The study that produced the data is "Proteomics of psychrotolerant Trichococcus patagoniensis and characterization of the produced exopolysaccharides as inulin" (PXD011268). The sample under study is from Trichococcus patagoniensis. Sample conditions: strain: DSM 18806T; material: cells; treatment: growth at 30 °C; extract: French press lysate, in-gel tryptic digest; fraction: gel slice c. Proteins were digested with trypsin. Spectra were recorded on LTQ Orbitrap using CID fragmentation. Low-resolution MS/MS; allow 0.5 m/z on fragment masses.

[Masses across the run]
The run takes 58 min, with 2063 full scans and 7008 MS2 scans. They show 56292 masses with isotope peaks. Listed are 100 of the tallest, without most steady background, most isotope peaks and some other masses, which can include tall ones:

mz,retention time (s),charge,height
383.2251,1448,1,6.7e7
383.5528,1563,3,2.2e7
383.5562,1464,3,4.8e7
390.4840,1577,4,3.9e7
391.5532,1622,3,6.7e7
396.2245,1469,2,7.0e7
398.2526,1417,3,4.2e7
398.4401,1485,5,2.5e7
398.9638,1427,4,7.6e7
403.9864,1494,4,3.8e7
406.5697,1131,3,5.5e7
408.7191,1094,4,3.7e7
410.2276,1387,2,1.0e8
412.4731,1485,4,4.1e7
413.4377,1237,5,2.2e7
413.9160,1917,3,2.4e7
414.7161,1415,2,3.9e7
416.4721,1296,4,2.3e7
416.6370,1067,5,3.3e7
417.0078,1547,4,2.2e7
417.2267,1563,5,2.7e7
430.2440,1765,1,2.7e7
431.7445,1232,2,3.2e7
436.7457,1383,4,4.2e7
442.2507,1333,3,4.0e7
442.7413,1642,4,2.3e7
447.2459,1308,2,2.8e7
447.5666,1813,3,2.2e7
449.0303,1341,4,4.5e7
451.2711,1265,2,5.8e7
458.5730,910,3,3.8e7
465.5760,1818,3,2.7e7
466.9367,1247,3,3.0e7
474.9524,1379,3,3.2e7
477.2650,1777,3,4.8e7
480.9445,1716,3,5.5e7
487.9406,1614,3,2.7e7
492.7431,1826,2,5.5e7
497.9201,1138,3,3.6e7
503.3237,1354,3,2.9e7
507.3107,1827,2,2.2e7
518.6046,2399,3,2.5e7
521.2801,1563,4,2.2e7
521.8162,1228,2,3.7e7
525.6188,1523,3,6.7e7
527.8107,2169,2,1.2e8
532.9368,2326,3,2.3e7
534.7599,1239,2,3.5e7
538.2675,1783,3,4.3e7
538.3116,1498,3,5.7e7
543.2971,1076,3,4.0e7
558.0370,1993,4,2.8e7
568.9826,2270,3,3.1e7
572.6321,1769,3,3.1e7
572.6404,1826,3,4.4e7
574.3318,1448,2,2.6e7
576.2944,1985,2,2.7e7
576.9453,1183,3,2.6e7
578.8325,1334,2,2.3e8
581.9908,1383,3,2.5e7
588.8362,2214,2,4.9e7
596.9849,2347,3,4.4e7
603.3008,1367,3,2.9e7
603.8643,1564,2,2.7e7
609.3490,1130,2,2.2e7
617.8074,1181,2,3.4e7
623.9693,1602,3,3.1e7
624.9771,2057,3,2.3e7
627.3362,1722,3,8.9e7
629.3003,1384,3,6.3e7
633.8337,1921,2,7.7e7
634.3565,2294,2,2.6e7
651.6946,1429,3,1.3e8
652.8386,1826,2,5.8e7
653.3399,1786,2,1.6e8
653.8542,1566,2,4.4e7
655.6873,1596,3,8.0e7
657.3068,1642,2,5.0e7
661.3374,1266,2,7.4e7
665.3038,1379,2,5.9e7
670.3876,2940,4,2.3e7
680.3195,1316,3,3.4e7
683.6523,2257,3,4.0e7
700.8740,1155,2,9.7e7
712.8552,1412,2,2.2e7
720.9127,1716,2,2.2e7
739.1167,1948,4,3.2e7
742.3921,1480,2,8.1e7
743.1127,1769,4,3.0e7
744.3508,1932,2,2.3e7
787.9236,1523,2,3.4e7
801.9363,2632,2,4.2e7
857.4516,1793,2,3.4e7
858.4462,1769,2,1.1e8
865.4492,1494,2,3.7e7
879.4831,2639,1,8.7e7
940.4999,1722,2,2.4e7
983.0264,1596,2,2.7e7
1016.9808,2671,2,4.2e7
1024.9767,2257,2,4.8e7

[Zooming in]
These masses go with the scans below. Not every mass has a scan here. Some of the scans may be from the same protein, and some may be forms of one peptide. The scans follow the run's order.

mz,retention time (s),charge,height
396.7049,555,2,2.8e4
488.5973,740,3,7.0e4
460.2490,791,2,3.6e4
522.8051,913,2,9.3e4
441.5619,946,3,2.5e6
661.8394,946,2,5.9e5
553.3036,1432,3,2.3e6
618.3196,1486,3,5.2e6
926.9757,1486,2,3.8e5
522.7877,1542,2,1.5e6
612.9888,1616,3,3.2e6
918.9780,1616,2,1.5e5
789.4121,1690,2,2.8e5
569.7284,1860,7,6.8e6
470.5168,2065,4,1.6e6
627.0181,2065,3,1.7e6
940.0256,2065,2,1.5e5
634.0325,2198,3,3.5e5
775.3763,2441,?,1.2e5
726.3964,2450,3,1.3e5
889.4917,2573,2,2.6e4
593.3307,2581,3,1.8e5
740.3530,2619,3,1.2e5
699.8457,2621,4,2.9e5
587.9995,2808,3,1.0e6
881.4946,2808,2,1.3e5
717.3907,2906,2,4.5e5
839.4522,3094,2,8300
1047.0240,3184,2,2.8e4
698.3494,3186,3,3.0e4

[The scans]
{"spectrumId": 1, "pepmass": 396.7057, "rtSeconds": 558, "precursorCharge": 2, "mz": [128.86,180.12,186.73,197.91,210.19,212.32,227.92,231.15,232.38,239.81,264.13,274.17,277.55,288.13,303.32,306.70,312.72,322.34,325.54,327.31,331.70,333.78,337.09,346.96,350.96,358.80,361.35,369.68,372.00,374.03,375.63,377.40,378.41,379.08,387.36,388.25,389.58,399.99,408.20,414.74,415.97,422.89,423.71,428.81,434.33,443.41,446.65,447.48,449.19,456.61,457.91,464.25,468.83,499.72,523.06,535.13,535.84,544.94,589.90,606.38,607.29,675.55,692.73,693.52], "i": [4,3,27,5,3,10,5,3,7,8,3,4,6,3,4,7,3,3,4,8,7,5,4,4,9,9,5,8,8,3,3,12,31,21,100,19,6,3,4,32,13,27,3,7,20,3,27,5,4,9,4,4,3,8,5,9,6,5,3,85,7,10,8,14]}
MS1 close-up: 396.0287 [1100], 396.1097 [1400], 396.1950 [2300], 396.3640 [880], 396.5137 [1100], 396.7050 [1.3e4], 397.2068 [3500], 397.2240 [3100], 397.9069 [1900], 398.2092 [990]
Top candidate: VSATC[Carbamidomethyl]VR (prob. 95%)
Source protein: Aspartate-semialdehyde dehydrogenase (asd, A0A2T5IRF1)
Fragment ions: y2 274.17; parent-18^2 387.36; y3 434.33; y4 535.13; y5 606.38; y5+i 607.29; y6 693.52

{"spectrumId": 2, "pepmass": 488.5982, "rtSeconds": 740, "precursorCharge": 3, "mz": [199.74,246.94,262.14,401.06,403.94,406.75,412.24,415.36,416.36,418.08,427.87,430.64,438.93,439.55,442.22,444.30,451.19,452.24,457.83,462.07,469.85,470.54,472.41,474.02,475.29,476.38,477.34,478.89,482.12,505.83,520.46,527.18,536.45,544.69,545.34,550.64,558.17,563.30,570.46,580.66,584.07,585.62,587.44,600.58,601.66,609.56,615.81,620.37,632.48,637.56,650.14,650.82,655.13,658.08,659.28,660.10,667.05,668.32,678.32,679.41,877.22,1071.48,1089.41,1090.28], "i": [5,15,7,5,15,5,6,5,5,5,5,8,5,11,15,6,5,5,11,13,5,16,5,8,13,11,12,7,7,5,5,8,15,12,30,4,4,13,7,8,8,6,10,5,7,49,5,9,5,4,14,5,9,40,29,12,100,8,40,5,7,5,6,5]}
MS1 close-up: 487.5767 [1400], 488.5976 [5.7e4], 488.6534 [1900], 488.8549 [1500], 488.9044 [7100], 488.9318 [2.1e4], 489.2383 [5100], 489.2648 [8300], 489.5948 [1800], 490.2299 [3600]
Top candidate: MDKVIAKDTTVDK (prob. 99%)
Source protein: RNA-binding protein KhpB (khpB, A0A2T5IIM1)
Fragment ions: b2 246.94; y2 262.14; y7^2 403.94; y8^2 439.55; b8-18^2 442.22; b8^2 451.19; y4 462.07; y10-18^2 536.45; y10^2 545.34; y5 563.30; b5 587.44; b11^2 601.66; y11^2 609.56; b6 or y12-18^2 658.08; y12^2 667.05; y6 678.32; y6+i 679.41; y10 1089.41; y10+i 1090.28

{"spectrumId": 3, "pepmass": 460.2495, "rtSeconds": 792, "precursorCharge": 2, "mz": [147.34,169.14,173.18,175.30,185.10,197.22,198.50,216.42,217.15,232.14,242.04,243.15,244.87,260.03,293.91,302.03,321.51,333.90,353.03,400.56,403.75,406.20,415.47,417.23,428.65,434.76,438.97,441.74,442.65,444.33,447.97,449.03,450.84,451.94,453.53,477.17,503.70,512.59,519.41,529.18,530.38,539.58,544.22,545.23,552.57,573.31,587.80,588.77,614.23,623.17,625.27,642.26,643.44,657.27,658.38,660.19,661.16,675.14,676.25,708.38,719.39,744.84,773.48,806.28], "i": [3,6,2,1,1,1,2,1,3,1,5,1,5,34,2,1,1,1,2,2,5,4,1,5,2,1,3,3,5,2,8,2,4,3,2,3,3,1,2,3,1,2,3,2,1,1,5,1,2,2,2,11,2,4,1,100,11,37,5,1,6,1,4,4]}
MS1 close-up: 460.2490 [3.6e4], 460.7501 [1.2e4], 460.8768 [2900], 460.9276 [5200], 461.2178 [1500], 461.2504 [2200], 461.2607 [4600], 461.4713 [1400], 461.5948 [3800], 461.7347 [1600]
Top candidate: IMGDKDIK (prob. 99%)
Source protein: Aspartate-semialdehyde dehydrogenase (asd, A0A2T5IRF1)
Fragment ions: a2 217.15; y2-18 242.04; y2 260.03; y7^2 403.75; b4 417.23; b6-18 642.26; b6-18+i 643.44; y6-18 657.27; y6-18+i 658.38; b6 660.19; b6+i 661.16; y6 675.14; y6+i 676.25; b7 773.48; y7 806.28

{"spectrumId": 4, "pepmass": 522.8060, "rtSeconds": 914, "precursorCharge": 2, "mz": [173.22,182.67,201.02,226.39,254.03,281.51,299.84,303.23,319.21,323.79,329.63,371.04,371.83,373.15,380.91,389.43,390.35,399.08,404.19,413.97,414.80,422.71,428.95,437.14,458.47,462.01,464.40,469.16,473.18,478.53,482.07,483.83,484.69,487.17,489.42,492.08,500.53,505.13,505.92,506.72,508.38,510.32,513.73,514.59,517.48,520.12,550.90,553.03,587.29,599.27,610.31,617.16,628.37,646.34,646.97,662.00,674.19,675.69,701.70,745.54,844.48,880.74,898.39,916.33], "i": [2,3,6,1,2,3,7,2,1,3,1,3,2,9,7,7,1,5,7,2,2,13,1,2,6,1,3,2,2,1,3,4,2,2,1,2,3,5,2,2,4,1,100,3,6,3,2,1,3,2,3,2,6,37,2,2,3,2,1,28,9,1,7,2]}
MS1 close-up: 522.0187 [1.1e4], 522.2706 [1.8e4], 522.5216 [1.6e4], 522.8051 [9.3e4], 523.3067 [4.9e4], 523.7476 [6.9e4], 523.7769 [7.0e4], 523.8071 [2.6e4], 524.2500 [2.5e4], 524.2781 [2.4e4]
Top candidate: EAVVEITRK (prob. 99%)
Source protein: RNA-binding protein KhpB (khpB, A0A2T5IIM1)
Fragment ions: b2 201.02; y5^2 323.79; y6^2 373.15; b4 399.08; y3 404.19; y7^2 422.71; parent-18^2 513.73; y5-18 628.37; y5 646.34; y6 745.54; y7 844.48; b8 898.39

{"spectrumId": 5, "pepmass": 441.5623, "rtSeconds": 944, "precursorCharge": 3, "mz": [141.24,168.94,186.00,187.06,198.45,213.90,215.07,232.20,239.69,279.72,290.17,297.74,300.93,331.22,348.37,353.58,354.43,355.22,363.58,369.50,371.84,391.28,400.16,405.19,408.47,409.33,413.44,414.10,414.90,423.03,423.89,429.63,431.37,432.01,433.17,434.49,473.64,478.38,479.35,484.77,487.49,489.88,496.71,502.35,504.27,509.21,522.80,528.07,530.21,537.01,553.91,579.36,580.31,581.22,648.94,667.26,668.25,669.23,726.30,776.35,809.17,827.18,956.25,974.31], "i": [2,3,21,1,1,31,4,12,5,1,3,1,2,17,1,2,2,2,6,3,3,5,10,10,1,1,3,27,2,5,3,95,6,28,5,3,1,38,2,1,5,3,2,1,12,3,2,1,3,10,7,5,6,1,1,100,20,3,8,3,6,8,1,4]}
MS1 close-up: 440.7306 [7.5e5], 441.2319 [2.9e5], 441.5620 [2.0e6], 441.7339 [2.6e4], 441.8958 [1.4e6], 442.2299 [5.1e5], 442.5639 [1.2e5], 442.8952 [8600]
Top candidate: ESVGKNETFVGR (prob. 99%)
Source protein: Aspartate-semialdehyde dehydrogenase (asd, A0A2T5IRF1)
Fragment ions: y2 232.20; y4^2 239.69; y5^2 290.17; y3 331.22; b8-18^2 414.10; y4 478.38; y4+i 479.35; y9^2 504.27; y10^2 553.91; y5 579.36

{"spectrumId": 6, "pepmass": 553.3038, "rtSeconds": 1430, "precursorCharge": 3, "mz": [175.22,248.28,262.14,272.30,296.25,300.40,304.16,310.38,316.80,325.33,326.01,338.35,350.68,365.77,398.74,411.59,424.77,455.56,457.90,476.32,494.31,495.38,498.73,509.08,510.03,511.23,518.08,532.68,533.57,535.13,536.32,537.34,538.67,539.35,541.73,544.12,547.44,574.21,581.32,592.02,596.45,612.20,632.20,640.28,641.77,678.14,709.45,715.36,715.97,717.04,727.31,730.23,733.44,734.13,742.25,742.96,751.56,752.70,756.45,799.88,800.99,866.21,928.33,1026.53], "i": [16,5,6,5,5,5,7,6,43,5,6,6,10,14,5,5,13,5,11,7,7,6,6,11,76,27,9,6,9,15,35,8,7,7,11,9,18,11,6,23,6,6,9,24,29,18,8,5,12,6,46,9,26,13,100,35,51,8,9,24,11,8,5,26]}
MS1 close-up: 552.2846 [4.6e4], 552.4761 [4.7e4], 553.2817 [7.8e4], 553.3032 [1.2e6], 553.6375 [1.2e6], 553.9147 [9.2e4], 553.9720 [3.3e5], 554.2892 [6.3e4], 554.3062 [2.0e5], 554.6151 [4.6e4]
Top candidate: RAAVLESIADRTAER (prob. 99%)
Source protein: RNA-binding protein KhpB (khpB, A0A2T5IIM1)
Fragment ions: y2 304.16; y5^2 316.80; b5-17 494.31; y9^2 510.03; parent-18^3 547.44; y10^2 574.21; b11^2 592.02; y5 632.20; b6 640.28; b13^2 678.14; y13^2 715.97; b7 727.31; y6-17 730.23; b14-18^2 733.44; b14^2 742.25; y14^2 751.56; b10 1026.53

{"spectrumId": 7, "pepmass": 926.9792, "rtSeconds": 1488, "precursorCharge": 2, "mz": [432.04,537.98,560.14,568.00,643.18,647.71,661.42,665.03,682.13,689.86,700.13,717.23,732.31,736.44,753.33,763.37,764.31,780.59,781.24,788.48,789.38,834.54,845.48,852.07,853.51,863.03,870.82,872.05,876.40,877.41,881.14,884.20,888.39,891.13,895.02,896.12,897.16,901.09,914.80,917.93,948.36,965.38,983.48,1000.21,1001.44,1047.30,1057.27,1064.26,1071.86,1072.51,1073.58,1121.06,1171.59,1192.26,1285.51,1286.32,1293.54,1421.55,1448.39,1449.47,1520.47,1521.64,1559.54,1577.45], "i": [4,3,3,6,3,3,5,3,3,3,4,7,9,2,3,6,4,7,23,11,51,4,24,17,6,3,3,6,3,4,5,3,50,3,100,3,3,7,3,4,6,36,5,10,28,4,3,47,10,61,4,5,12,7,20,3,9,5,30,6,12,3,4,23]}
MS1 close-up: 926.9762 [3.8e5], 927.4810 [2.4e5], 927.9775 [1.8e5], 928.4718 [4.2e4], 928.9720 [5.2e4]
Top candidate: M[Oxidation]KEYNVAIVGATGAVGEK (prob. 99%)
Source protein: Aspartate-semialdehyde dehydrogenase (asd, A0A2T5IRF1)
Fragment ions: y4 432.04; y6 560.14; b4 568.00; b5-17 665.03; b5 682.13; y8 732.31; a6 753.33; b6-18 763.37; b6 781.24; y9 789.38; b7 852.07; y10 888.39; parent-18^2 917.93; b8-17 948.36; b8 965.38; y11-18 983.48; y11 1001.44; b9-17 1047.30; b9 1064.26; y12 1072.51; y12+i 1073.58; y13 1171.59; b11 1192.26; y14 1285.51; y14+i 1286.32; b12 1293.54; b14 1421.55; y15 1448.39; y15+i 1449.47; b15 1520.47; b15+i 1521.64; b16 or y16 1577.45

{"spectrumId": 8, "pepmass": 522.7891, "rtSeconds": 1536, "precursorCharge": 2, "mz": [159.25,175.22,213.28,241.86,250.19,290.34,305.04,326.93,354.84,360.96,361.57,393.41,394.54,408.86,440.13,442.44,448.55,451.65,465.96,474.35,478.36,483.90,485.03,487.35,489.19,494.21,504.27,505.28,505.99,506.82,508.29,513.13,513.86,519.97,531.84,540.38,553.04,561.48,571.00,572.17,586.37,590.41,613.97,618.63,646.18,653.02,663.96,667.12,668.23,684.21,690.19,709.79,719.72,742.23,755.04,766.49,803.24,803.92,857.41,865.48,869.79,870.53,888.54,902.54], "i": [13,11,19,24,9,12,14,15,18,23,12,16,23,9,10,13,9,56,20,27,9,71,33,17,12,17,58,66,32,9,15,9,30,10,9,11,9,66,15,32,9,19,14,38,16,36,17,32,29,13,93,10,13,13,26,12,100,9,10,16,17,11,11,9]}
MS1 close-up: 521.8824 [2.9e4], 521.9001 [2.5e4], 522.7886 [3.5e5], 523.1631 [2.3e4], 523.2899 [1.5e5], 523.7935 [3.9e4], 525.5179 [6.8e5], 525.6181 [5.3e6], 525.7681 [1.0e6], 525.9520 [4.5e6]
Top candidate: AAVLESIADR (prob. 99%)
Source protein: RNA-binding protein KhpB (khpB, A0A2T5IIM1)
Fragment ions: b3 241.86; b4 354.84; y3 360.96; y8^2 451.65; b5 483.90; y9^2 487.35; parent-18^2 513.86; b6-18 553.04; b6 571.00; b7 684.21; y6 690.19; b8 755.04; y7 803.24

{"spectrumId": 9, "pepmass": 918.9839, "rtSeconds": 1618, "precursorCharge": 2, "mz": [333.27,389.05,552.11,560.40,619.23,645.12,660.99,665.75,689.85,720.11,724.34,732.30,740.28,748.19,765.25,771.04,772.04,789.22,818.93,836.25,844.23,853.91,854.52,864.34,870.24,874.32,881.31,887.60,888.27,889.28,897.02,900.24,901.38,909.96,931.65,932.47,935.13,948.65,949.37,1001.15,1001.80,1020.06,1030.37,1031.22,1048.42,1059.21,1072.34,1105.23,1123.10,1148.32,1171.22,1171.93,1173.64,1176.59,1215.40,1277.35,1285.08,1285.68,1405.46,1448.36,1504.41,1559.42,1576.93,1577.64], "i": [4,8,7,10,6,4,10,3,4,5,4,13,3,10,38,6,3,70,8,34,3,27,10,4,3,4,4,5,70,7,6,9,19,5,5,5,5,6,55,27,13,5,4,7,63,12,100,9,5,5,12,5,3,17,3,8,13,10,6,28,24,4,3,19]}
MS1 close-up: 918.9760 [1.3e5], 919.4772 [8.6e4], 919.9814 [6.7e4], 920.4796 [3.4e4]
Compared with scan 7, the neutral mass is about 15.99 Da lighter. The peaks in common include that scan's y8, y9, y10, y11, y12, y13, y14 and y15. Moved by the same mass: that scan's b4 to 552.11, b6 to 765.25, b7 to 836.25, b8 to 949.37, b9 to 1048.42.
Top candidate: MKEYNVAIVGATGAVGEK (prob. 99%)
Source protein: Aspartate-semialdehyde dehydrogenase (asd, A0A2T5IRF1)
Fragment ions: b3 389.05; b4 552.11; y6 560.40; y7 660.99; y8 732.30; b6-17 748.19; b6 765.25; y9 789.22; b7 836.25; y17^2 853.91; y10-18 870.24; y10 888.27; y10+i 889.28; parent-18^2 909.96; b8 949.37; y11 1001.15; b9-18 1030.37; b9-17 1031.22; b9 1048.42; y12 1072.34; b10 1105.23; y13 1171.22; b11 1176.59; b12 1277.35; y14 1285.68; b14 1405.46; y15 1448.36; b15 1504.41; y16 1577.64

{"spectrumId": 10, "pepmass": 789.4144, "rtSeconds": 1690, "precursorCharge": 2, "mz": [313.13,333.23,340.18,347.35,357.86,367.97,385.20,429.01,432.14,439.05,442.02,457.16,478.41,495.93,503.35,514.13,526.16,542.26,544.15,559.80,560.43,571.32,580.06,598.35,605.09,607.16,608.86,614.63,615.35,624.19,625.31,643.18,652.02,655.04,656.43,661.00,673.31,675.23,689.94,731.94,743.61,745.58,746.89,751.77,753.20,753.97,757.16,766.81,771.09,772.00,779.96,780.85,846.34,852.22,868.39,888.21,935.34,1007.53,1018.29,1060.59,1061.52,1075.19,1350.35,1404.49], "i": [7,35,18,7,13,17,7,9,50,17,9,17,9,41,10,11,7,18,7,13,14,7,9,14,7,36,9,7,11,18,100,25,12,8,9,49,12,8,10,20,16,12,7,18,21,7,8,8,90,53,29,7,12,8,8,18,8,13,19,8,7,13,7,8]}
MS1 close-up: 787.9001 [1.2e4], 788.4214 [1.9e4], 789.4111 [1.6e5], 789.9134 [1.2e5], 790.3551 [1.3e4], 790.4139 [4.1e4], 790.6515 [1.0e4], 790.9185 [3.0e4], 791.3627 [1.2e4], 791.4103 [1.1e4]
Against scan 9, this peptide measures about 259.14 Da lighter. Recurring here: scan 9's y7, y8 and y10. Moved by the same mass: that scan's b8 to 689.94 (b6 here), b10 to 846.34 (b8 here), b12 to 1018.29 (b10 here).
Top candidate: EYNVAIVGATGAVGEK (prob. 98%)
Source protein: Aspartate-semialdehyde dehydrogenase (asd, A0A2T5IRF1)
Fragment ions: y3 333.23; y4 432.14; y7-18 or y14^2 643.18; y7 661.00; b6-17 673.31; b6 689.94; y8 731.94; b7-18 771.09; b7-18+i 772.00; b8 846.34; y10 888.21; b10 1018.29; b11 1075.19

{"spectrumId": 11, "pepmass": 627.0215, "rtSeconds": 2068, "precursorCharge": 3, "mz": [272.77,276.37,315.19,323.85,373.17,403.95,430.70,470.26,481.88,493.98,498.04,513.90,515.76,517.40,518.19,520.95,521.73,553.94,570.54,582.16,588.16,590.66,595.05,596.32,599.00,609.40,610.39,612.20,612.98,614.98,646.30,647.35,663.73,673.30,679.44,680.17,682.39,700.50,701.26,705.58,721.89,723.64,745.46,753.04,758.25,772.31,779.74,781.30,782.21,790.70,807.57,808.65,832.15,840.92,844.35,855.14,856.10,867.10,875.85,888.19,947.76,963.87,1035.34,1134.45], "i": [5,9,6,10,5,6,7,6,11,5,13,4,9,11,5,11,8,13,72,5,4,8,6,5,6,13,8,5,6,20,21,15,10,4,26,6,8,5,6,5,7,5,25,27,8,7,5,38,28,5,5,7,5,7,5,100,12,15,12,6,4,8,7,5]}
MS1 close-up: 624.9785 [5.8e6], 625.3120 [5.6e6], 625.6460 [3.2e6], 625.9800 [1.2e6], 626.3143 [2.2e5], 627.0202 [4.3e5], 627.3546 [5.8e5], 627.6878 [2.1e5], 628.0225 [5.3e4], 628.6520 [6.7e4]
Compared with scan 4, the neutral mass is about 834.45 Da heavier. The peaks in common include that scan's y5, y5^2 and y6.
Top candidate: GIFGFGQKEAVVEITRK (prob. 99%)
Source protein: RNA-binding protein KhpB (khpB, A0A2T5IIM1)
Fragment ions: y5^2 323.85; y4 517.40; y15^3 570.54; y5 646.30; y12^2 or a7 679.44; y6 745.46; y13^2 753.04; y14^2 781.30; y15^2 855.14; b16^2 867.10

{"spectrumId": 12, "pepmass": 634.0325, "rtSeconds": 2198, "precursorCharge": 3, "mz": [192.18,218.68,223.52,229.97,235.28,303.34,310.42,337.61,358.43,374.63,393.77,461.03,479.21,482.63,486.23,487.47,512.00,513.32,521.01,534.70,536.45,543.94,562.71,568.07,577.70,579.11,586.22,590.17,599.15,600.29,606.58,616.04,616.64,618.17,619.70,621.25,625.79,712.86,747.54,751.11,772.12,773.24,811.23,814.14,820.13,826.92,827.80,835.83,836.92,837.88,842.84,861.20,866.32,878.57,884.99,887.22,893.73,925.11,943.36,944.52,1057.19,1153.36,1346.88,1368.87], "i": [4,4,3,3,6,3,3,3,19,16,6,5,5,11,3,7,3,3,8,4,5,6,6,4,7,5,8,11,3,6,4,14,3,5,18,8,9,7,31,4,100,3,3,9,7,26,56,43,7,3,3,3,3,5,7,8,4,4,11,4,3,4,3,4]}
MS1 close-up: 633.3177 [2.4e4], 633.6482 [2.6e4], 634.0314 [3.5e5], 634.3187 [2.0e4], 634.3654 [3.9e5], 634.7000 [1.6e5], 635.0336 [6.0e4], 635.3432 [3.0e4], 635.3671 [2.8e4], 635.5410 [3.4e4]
Top candidate: TKQPVFLEPLPAFERK (prob. 99%)
Source protein: RNA-binding protein KhpB (khpB, A0A2T5IIM1)
Fragment ions: y2 303.34; b3 358.43; y6^2 374.63; y8^2 479.21; y12^3 482.63; b9^2 521.01; y9^2 543.94; b11^2 625.79; y6 747.54; y13^2 772.12; y14-18^2 826.92; y14^2 835.83; b8 943.36; b8+i 944.52; y11 1346.88

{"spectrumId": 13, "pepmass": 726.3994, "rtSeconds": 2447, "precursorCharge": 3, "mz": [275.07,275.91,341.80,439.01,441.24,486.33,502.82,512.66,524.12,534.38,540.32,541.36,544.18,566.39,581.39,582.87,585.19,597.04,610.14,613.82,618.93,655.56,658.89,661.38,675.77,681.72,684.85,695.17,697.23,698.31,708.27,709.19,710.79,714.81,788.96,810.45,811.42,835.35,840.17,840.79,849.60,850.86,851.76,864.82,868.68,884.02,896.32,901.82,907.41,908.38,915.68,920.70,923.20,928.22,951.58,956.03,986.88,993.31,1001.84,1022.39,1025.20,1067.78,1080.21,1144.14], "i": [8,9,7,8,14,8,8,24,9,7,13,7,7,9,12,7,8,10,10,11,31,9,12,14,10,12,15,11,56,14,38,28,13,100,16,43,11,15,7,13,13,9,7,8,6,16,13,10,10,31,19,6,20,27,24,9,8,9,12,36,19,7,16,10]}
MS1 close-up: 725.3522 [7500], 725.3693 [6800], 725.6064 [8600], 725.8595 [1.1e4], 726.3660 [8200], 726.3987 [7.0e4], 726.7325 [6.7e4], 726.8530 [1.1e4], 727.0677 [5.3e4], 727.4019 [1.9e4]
Top candidate: QFSPAAIKAGAIVIDNTSAFR (prob. 99%)
Source protein: Aspartate-semialdehyde dehydrogenase (asd, A0A2T5IRF1)
Fragment ions: b2 275.91; b10^2 486.33; y5 581.39; b6-17 585.19; b13-18^2 618.93; b14^2 684.85; y6 695.17; b7-18 697.23; b7-18+i 698.31; y7 810.45; y7+i 811.42; b17^2 849.60; b18-18^2 884.02; b9-18 896.32; y18^2 908.38; y8 923.20; y19^2 951.58; b20^2 1001.84; y9 1022.39; y20^2 1025.20

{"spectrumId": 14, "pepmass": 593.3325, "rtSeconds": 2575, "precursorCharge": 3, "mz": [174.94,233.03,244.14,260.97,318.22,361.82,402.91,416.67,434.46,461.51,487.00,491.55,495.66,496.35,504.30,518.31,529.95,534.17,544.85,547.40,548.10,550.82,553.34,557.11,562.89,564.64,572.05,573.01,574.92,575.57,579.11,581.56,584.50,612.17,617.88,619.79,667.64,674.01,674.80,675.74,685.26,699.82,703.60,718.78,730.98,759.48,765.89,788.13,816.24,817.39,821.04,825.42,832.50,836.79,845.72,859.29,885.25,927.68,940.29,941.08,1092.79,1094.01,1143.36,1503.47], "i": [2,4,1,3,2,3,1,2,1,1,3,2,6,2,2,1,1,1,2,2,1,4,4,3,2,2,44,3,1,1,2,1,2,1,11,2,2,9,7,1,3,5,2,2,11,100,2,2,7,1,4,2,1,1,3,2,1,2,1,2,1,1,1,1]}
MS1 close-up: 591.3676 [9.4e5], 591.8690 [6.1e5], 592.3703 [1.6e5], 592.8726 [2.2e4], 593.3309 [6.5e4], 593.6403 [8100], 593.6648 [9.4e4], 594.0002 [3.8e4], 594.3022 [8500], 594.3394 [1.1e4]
Top candidate: M[Oxidation]LGLLEDASFPIKSLK (prob. 99%)
Source protein: Aspartate-semialdehyde dehydrogenase (asd, A0A2T5IRF1)
Fragment ions: a2 233.03; b2 260.97; y7^2 416.67; y9^2 495.66; b10^2 547.40; y10^2 553.34; y11^2 617.88; y12^2 674.01; y6 685.26; y13^2 730.98; y14^2 759.48; b7 788.13

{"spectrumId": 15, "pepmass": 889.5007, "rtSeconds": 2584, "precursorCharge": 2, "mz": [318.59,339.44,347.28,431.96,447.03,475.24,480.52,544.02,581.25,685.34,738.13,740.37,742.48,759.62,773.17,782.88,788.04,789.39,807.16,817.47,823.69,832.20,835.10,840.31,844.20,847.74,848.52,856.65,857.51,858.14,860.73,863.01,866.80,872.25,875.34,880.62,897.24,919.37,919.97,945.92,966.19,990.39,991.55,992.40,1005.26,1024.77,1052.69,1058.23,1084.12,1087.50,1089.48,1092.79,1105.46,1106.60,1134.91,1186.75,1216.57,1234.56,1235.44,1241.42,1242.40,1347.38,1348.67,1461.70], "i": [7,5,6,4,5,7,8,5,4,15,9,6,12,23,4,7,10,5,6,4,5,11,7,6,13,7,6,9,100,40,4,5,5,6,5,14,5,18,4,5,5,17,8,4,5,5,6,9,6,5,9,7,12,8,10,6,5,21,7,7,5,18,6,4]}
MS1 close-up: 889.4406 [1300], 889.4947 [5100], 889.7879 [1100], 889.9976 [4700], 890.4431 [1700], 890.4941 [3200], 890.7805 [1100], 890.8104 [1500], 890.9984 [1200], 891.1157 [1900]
Top candidate: M[Oxidation]LGLLEDASFPIKSLK (prob. 99%)
Source protein: Aspartate-semialdehyde dehydrogenase (asd, A0A2T5IRF1)
Fragment ions: y4 475.24; b5 544.02; y6 685.34; y14^2 or b14^2 759.62; b7 788.04; y7 832.20; parent-18^2 880.62; y8 919.37; y9 990.39; y9+i 991.55; y10-18 1087.50; y10 1105.46; y10+i 1106.60; y11-18 1216.57; y11 1234.56; y11+i 1235.44; y12 1347.38

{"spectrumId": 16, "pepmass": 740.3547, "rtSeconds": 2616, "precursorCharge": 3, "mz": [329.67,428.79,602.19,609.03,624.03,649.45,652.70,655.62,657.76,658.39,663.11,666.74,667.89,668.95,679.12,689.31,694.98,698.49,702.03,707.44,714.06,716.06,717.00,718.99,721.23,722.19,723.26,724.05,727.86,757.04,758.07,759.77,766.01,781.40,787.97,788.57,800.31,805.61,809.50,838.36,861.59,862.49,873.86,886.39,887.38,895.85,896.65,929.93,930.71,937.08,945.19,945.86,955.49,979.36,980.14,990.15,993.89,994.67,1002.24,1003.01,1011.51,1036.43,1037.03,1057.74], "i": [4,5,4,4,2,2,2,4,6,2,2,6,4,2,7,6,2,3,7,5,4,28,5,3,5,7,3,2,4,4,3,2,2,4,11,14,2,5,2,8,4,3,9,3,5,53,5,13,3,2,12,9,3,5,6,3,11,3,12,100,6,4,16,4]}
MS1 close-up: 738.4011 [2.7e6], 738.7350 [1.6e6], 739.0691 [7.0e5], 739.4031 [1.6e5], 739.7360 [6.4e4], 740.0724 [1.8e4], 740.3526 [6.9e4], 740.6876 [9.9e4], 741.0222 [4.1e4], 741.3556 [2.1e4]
Top candidate: DVDVDNGFHM[Oxidation]WVVSDNLLK (prob. 99%)
Source protein: Aspartate-semialdehyde dehydrogenase (asd, A0A2T5IRF1)
Fragment ions: y6 689.31; b12^2 716.06; y13^2 781.40; y7 788.57; y14^2 838.36; y15^2 895.85; y16^2 945.19; y17-18^2 993.89; y17^2 1003.01; b18^2 1037.03

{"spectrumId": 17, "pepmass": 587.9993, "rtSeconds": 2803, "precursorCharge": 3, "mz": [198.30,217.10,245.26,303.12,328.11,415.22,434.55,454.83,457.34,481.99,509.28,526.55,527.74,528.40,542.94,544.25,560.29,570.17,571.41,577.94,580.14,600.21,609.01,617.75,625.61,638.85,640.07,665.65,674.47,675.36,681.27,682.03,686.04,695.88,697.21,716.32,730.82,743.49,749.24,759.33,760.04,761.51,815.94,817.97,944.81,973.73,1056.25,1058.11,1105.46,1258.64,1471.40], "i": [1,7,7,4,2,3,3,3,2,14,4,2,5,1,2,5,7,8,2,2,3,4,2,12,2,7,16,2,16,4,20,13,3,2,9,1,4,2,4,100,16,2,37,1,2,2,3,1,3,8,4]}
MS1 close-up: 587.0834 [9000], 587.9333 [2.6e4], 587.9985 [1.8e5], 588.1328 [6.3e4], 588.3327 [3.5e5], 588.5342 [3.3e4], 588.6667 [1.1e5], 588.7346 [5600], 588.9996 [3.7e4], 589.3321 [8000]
Against scan 14, the neutral mass is about 16.00 Da lighter. Shared peaks include that scan's y11^2, y12^2, y13^2 and y14^2. Moved by the same mass: scan 14's b2 to 245.26.
Top candidate: MLGLLEDASFPIKSLK (prob. 90%)
Source protein: Aspartate-semialdehyde dehydrogenase (asd, A0A2T5IRF1)
Fragment ions: a2 217.10; b2 245.26; b4 415.22; y13-18^3 or y13-17^3 481.99; y11^2 617.75; y12^2 674.47; y13^2 730.82; y14^2 759.33; y15^2 815.94; y10 1105.46

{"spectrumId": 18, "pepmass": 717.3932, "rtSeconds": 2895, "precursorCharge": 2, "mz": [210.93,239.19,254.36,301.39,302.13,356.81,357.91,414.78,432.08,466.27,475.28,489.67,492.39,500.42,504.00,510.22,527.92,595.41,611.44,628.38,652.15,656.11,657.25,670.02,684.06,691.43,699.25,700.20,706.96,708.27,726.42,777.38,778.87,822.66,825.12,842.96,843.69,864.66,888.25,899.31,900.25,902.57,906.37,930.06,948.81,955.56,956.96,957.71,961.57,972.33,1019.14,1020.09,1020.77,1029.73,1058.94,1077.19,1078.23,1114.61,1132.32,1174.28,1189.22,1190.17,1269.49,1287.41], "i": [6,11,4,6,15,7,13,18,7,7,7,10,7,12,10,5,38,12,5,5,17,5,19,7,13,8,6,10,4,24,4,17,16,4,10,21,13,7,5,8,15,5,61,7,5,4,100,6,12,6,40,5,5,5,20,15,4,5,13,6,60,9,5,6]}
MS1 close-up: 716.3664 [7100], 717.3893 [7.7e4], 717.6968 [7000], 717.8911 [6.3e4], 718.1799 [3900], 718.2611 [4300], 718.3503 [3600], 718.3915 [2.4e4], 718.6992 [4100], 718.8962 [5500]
Top candidate: MLGLLEDASFPIK (prob. 99%)
Source protein: Aspartate-semialdehyde dehydrogenase (asd, A0A2T5IRF1)
Fragment ions: y3 356.81; b4 414.78; y4 504.00; b5 527.92; y11^2 595.41; b6 657.25; parent-18^2 708.27; b8-18 825.12; b8 842.96; y8-18 888.25; y8 906.37; b9 930.06; y9 1019.14; y9+i 1020.09; b10 1077.19; b10+i 1078.23; y10 1132.32; b11 1174.28; y11 1189.22; y11+i 1190.17; b12-18 1269.49; b12 1287.41

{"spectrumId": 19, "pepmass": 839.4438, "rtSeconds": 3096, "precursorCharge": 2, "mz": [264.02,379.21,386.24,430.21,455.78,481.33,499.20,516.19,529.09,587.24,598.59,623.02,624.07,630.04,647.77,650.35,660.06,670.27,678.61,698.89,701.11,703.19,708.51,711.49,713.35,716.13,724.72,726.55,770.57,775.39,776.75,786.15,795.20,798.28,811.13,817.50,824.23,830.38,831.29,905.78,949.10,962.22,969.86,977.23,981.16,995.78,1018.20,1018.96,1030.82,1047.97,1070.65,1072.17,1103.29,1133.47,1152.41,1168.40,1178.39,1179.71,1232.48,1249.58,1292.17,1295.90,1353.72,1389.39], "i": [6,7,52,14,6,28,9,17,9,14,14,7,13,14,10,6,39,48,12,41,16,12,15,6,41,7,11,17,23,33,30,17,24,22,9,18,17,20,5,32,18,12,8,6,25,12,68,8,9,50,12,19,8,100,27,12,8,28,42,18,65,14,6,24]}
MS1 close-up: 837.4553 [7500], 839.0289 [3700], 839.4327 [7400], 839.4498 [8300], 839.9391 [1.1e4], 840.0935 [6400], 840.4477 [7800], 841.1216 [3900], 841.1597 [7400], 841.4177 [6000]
Top candidate: AGLGM[Oxidation]VDGFLAMLPAAK (prob. 98%)
Source protein: Uracil phosphoribosyltransferase (upp, A0A2T5IN55)
Fragment ions: y4 386.24; y9^2 481.33; y5 499.20; y6 630.04; b7 660.06; y7 701.11; y15^2 775.39; parent-18^2 830.38; b10 977.23; y10 1018.20; y11 1133.47; y12 1232.48; b14 1389.39

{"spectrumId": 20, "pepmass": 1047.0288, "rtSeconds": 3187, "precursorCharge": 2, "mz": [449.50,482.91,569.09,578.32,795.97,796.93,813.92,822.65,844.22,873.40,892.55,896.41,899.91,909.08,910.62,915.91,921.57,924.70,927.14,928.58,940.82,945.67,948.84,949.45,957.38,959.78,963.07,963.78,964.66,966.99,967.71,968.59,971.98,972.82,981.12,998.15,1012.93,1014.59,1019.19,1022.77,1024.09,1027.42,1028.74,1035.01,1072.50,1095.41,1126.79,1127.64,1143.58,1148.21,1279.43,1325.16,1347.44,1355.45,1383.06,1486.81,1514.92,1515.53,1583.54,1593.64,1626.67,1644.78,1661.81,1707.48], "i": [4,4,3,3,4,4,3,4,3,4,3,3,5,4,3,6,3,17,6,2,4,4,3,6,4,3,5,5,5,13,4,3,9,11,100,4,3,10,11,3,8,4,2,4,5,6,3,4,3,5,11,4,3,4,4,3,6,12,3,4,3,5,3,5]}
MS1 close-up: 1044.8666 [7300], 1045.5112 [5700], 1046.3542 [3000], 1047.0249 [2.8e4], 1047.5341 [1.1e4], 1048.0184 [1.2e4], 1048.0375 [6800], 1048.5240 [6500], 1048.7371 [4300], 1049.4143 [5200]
Top candidate: GAAWNSVQIAEKM[Oxidation]IEM[Oxidation]GLL (prob. 99%)
Source protein: Aspartate-semialdehyde dehydrogenase (asd, A0A2T5IRF1)
Fragment ions: b5-17 482.91; b6-18 569.09; b17^2 924.70; b9 927.14; b18-17^2 or b18-18^2 972.82; b18^2 or b10-17 981.12; b10 998.15; y9 1095.41; y11 1279.43; b14 1515.53; y14 1593.64; b15-18 1626.67; b15 1644.78

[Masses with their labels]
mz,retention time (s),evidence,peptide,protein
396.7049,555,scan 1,VSATC[Carbamidomethyl]VR,asd
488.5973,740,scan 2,MDKVIAKDTTVDK,khpB
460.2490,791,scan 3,IMGDKDIK,asd
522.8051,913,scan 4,EAVVEITRK,khpB
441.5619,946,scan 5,ESVGKNETFVGR,asd
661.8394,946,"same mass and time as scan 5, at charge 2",ESVGKNETFVGR,asd
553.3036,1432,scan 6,RAAVLESIADRTAER,khpB
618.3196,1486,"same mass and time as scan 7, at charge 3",M[Oxidation]KEYNVAIVGATGAVGEK,asd
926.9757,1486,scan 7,M[Oxidation]KEYNVAIVGATGAVGEK,asd
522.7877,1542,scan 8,AAVLESIADR,khpB
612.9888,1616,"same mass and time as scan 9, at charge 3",MKEYNVAIVGATGAVGEK,asd
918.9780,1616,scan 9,MKEYNVAIVGATGAVGEK,asd
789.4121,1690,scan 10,EYNVAIVGATGAVGEK,asd
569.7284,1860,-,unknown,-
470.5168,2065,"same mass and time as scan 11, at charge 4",GIFGFGQKEAVVEITRK,khpB
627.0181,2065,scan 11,GIFGFGQKEAVVEITRK,khpB
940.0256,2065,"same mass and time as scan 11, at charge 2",GIFGFGQKEAVVEITRK,khpB
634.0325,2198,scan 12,TKQPVFLEPLPAFERK,khpB
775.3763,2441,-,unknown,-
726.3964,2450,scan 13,QFSPAAIKAGAIVIDNTSAFR,asd
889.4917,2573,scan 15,M[Oxidation]LGLLEDASFPIKSLK,asd
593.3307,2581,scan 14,M[Oxidation]LGLLEDASFPIKSLK,asd
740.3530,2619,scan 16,DVDVDNGFHM[Oxidation]WVVSDNLLK,asd
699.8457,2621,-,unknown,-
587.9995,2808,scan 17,MLGLLEDASFPIKSLK,asd
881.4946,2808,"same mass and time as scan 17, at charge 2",MLGLLEDASFPIKSLK,asd
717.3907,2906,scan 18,MLGLLEDASFPIK,asd
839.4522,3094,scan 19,AGLGM[Oxidation]VDGFLAMLPAAK,upp
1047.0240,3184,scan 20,GAAWNSVQIAEKM[Oxidation]IEM[Oxidation]GLL,asd
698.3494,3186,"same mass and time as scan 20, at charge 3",GAAWNSVQIAEKM[Oxidation]IEM[Oxidation]GLL,asd

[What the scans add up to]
- Scans 1, 3, 5, 7, 9, 10, 13, 14, 15, 16, 17, 18 and 20: 10 peptides of Aspartate-semialdehyde dehydrogenase (asd, A0A2T5IRF1). These scans cover residues 2-35, 81-101, 229-243, 294-305 and 309-346 of its 346 residues.
- Scans 2, 4, 6, 8, 11 and 12: 6 peptides of RNA-binding protein KhpB (khpB, A0A2T5IIM1). These scans cover residues 1-13, 40-56, 207-221 and 225-240 of its 271 residues.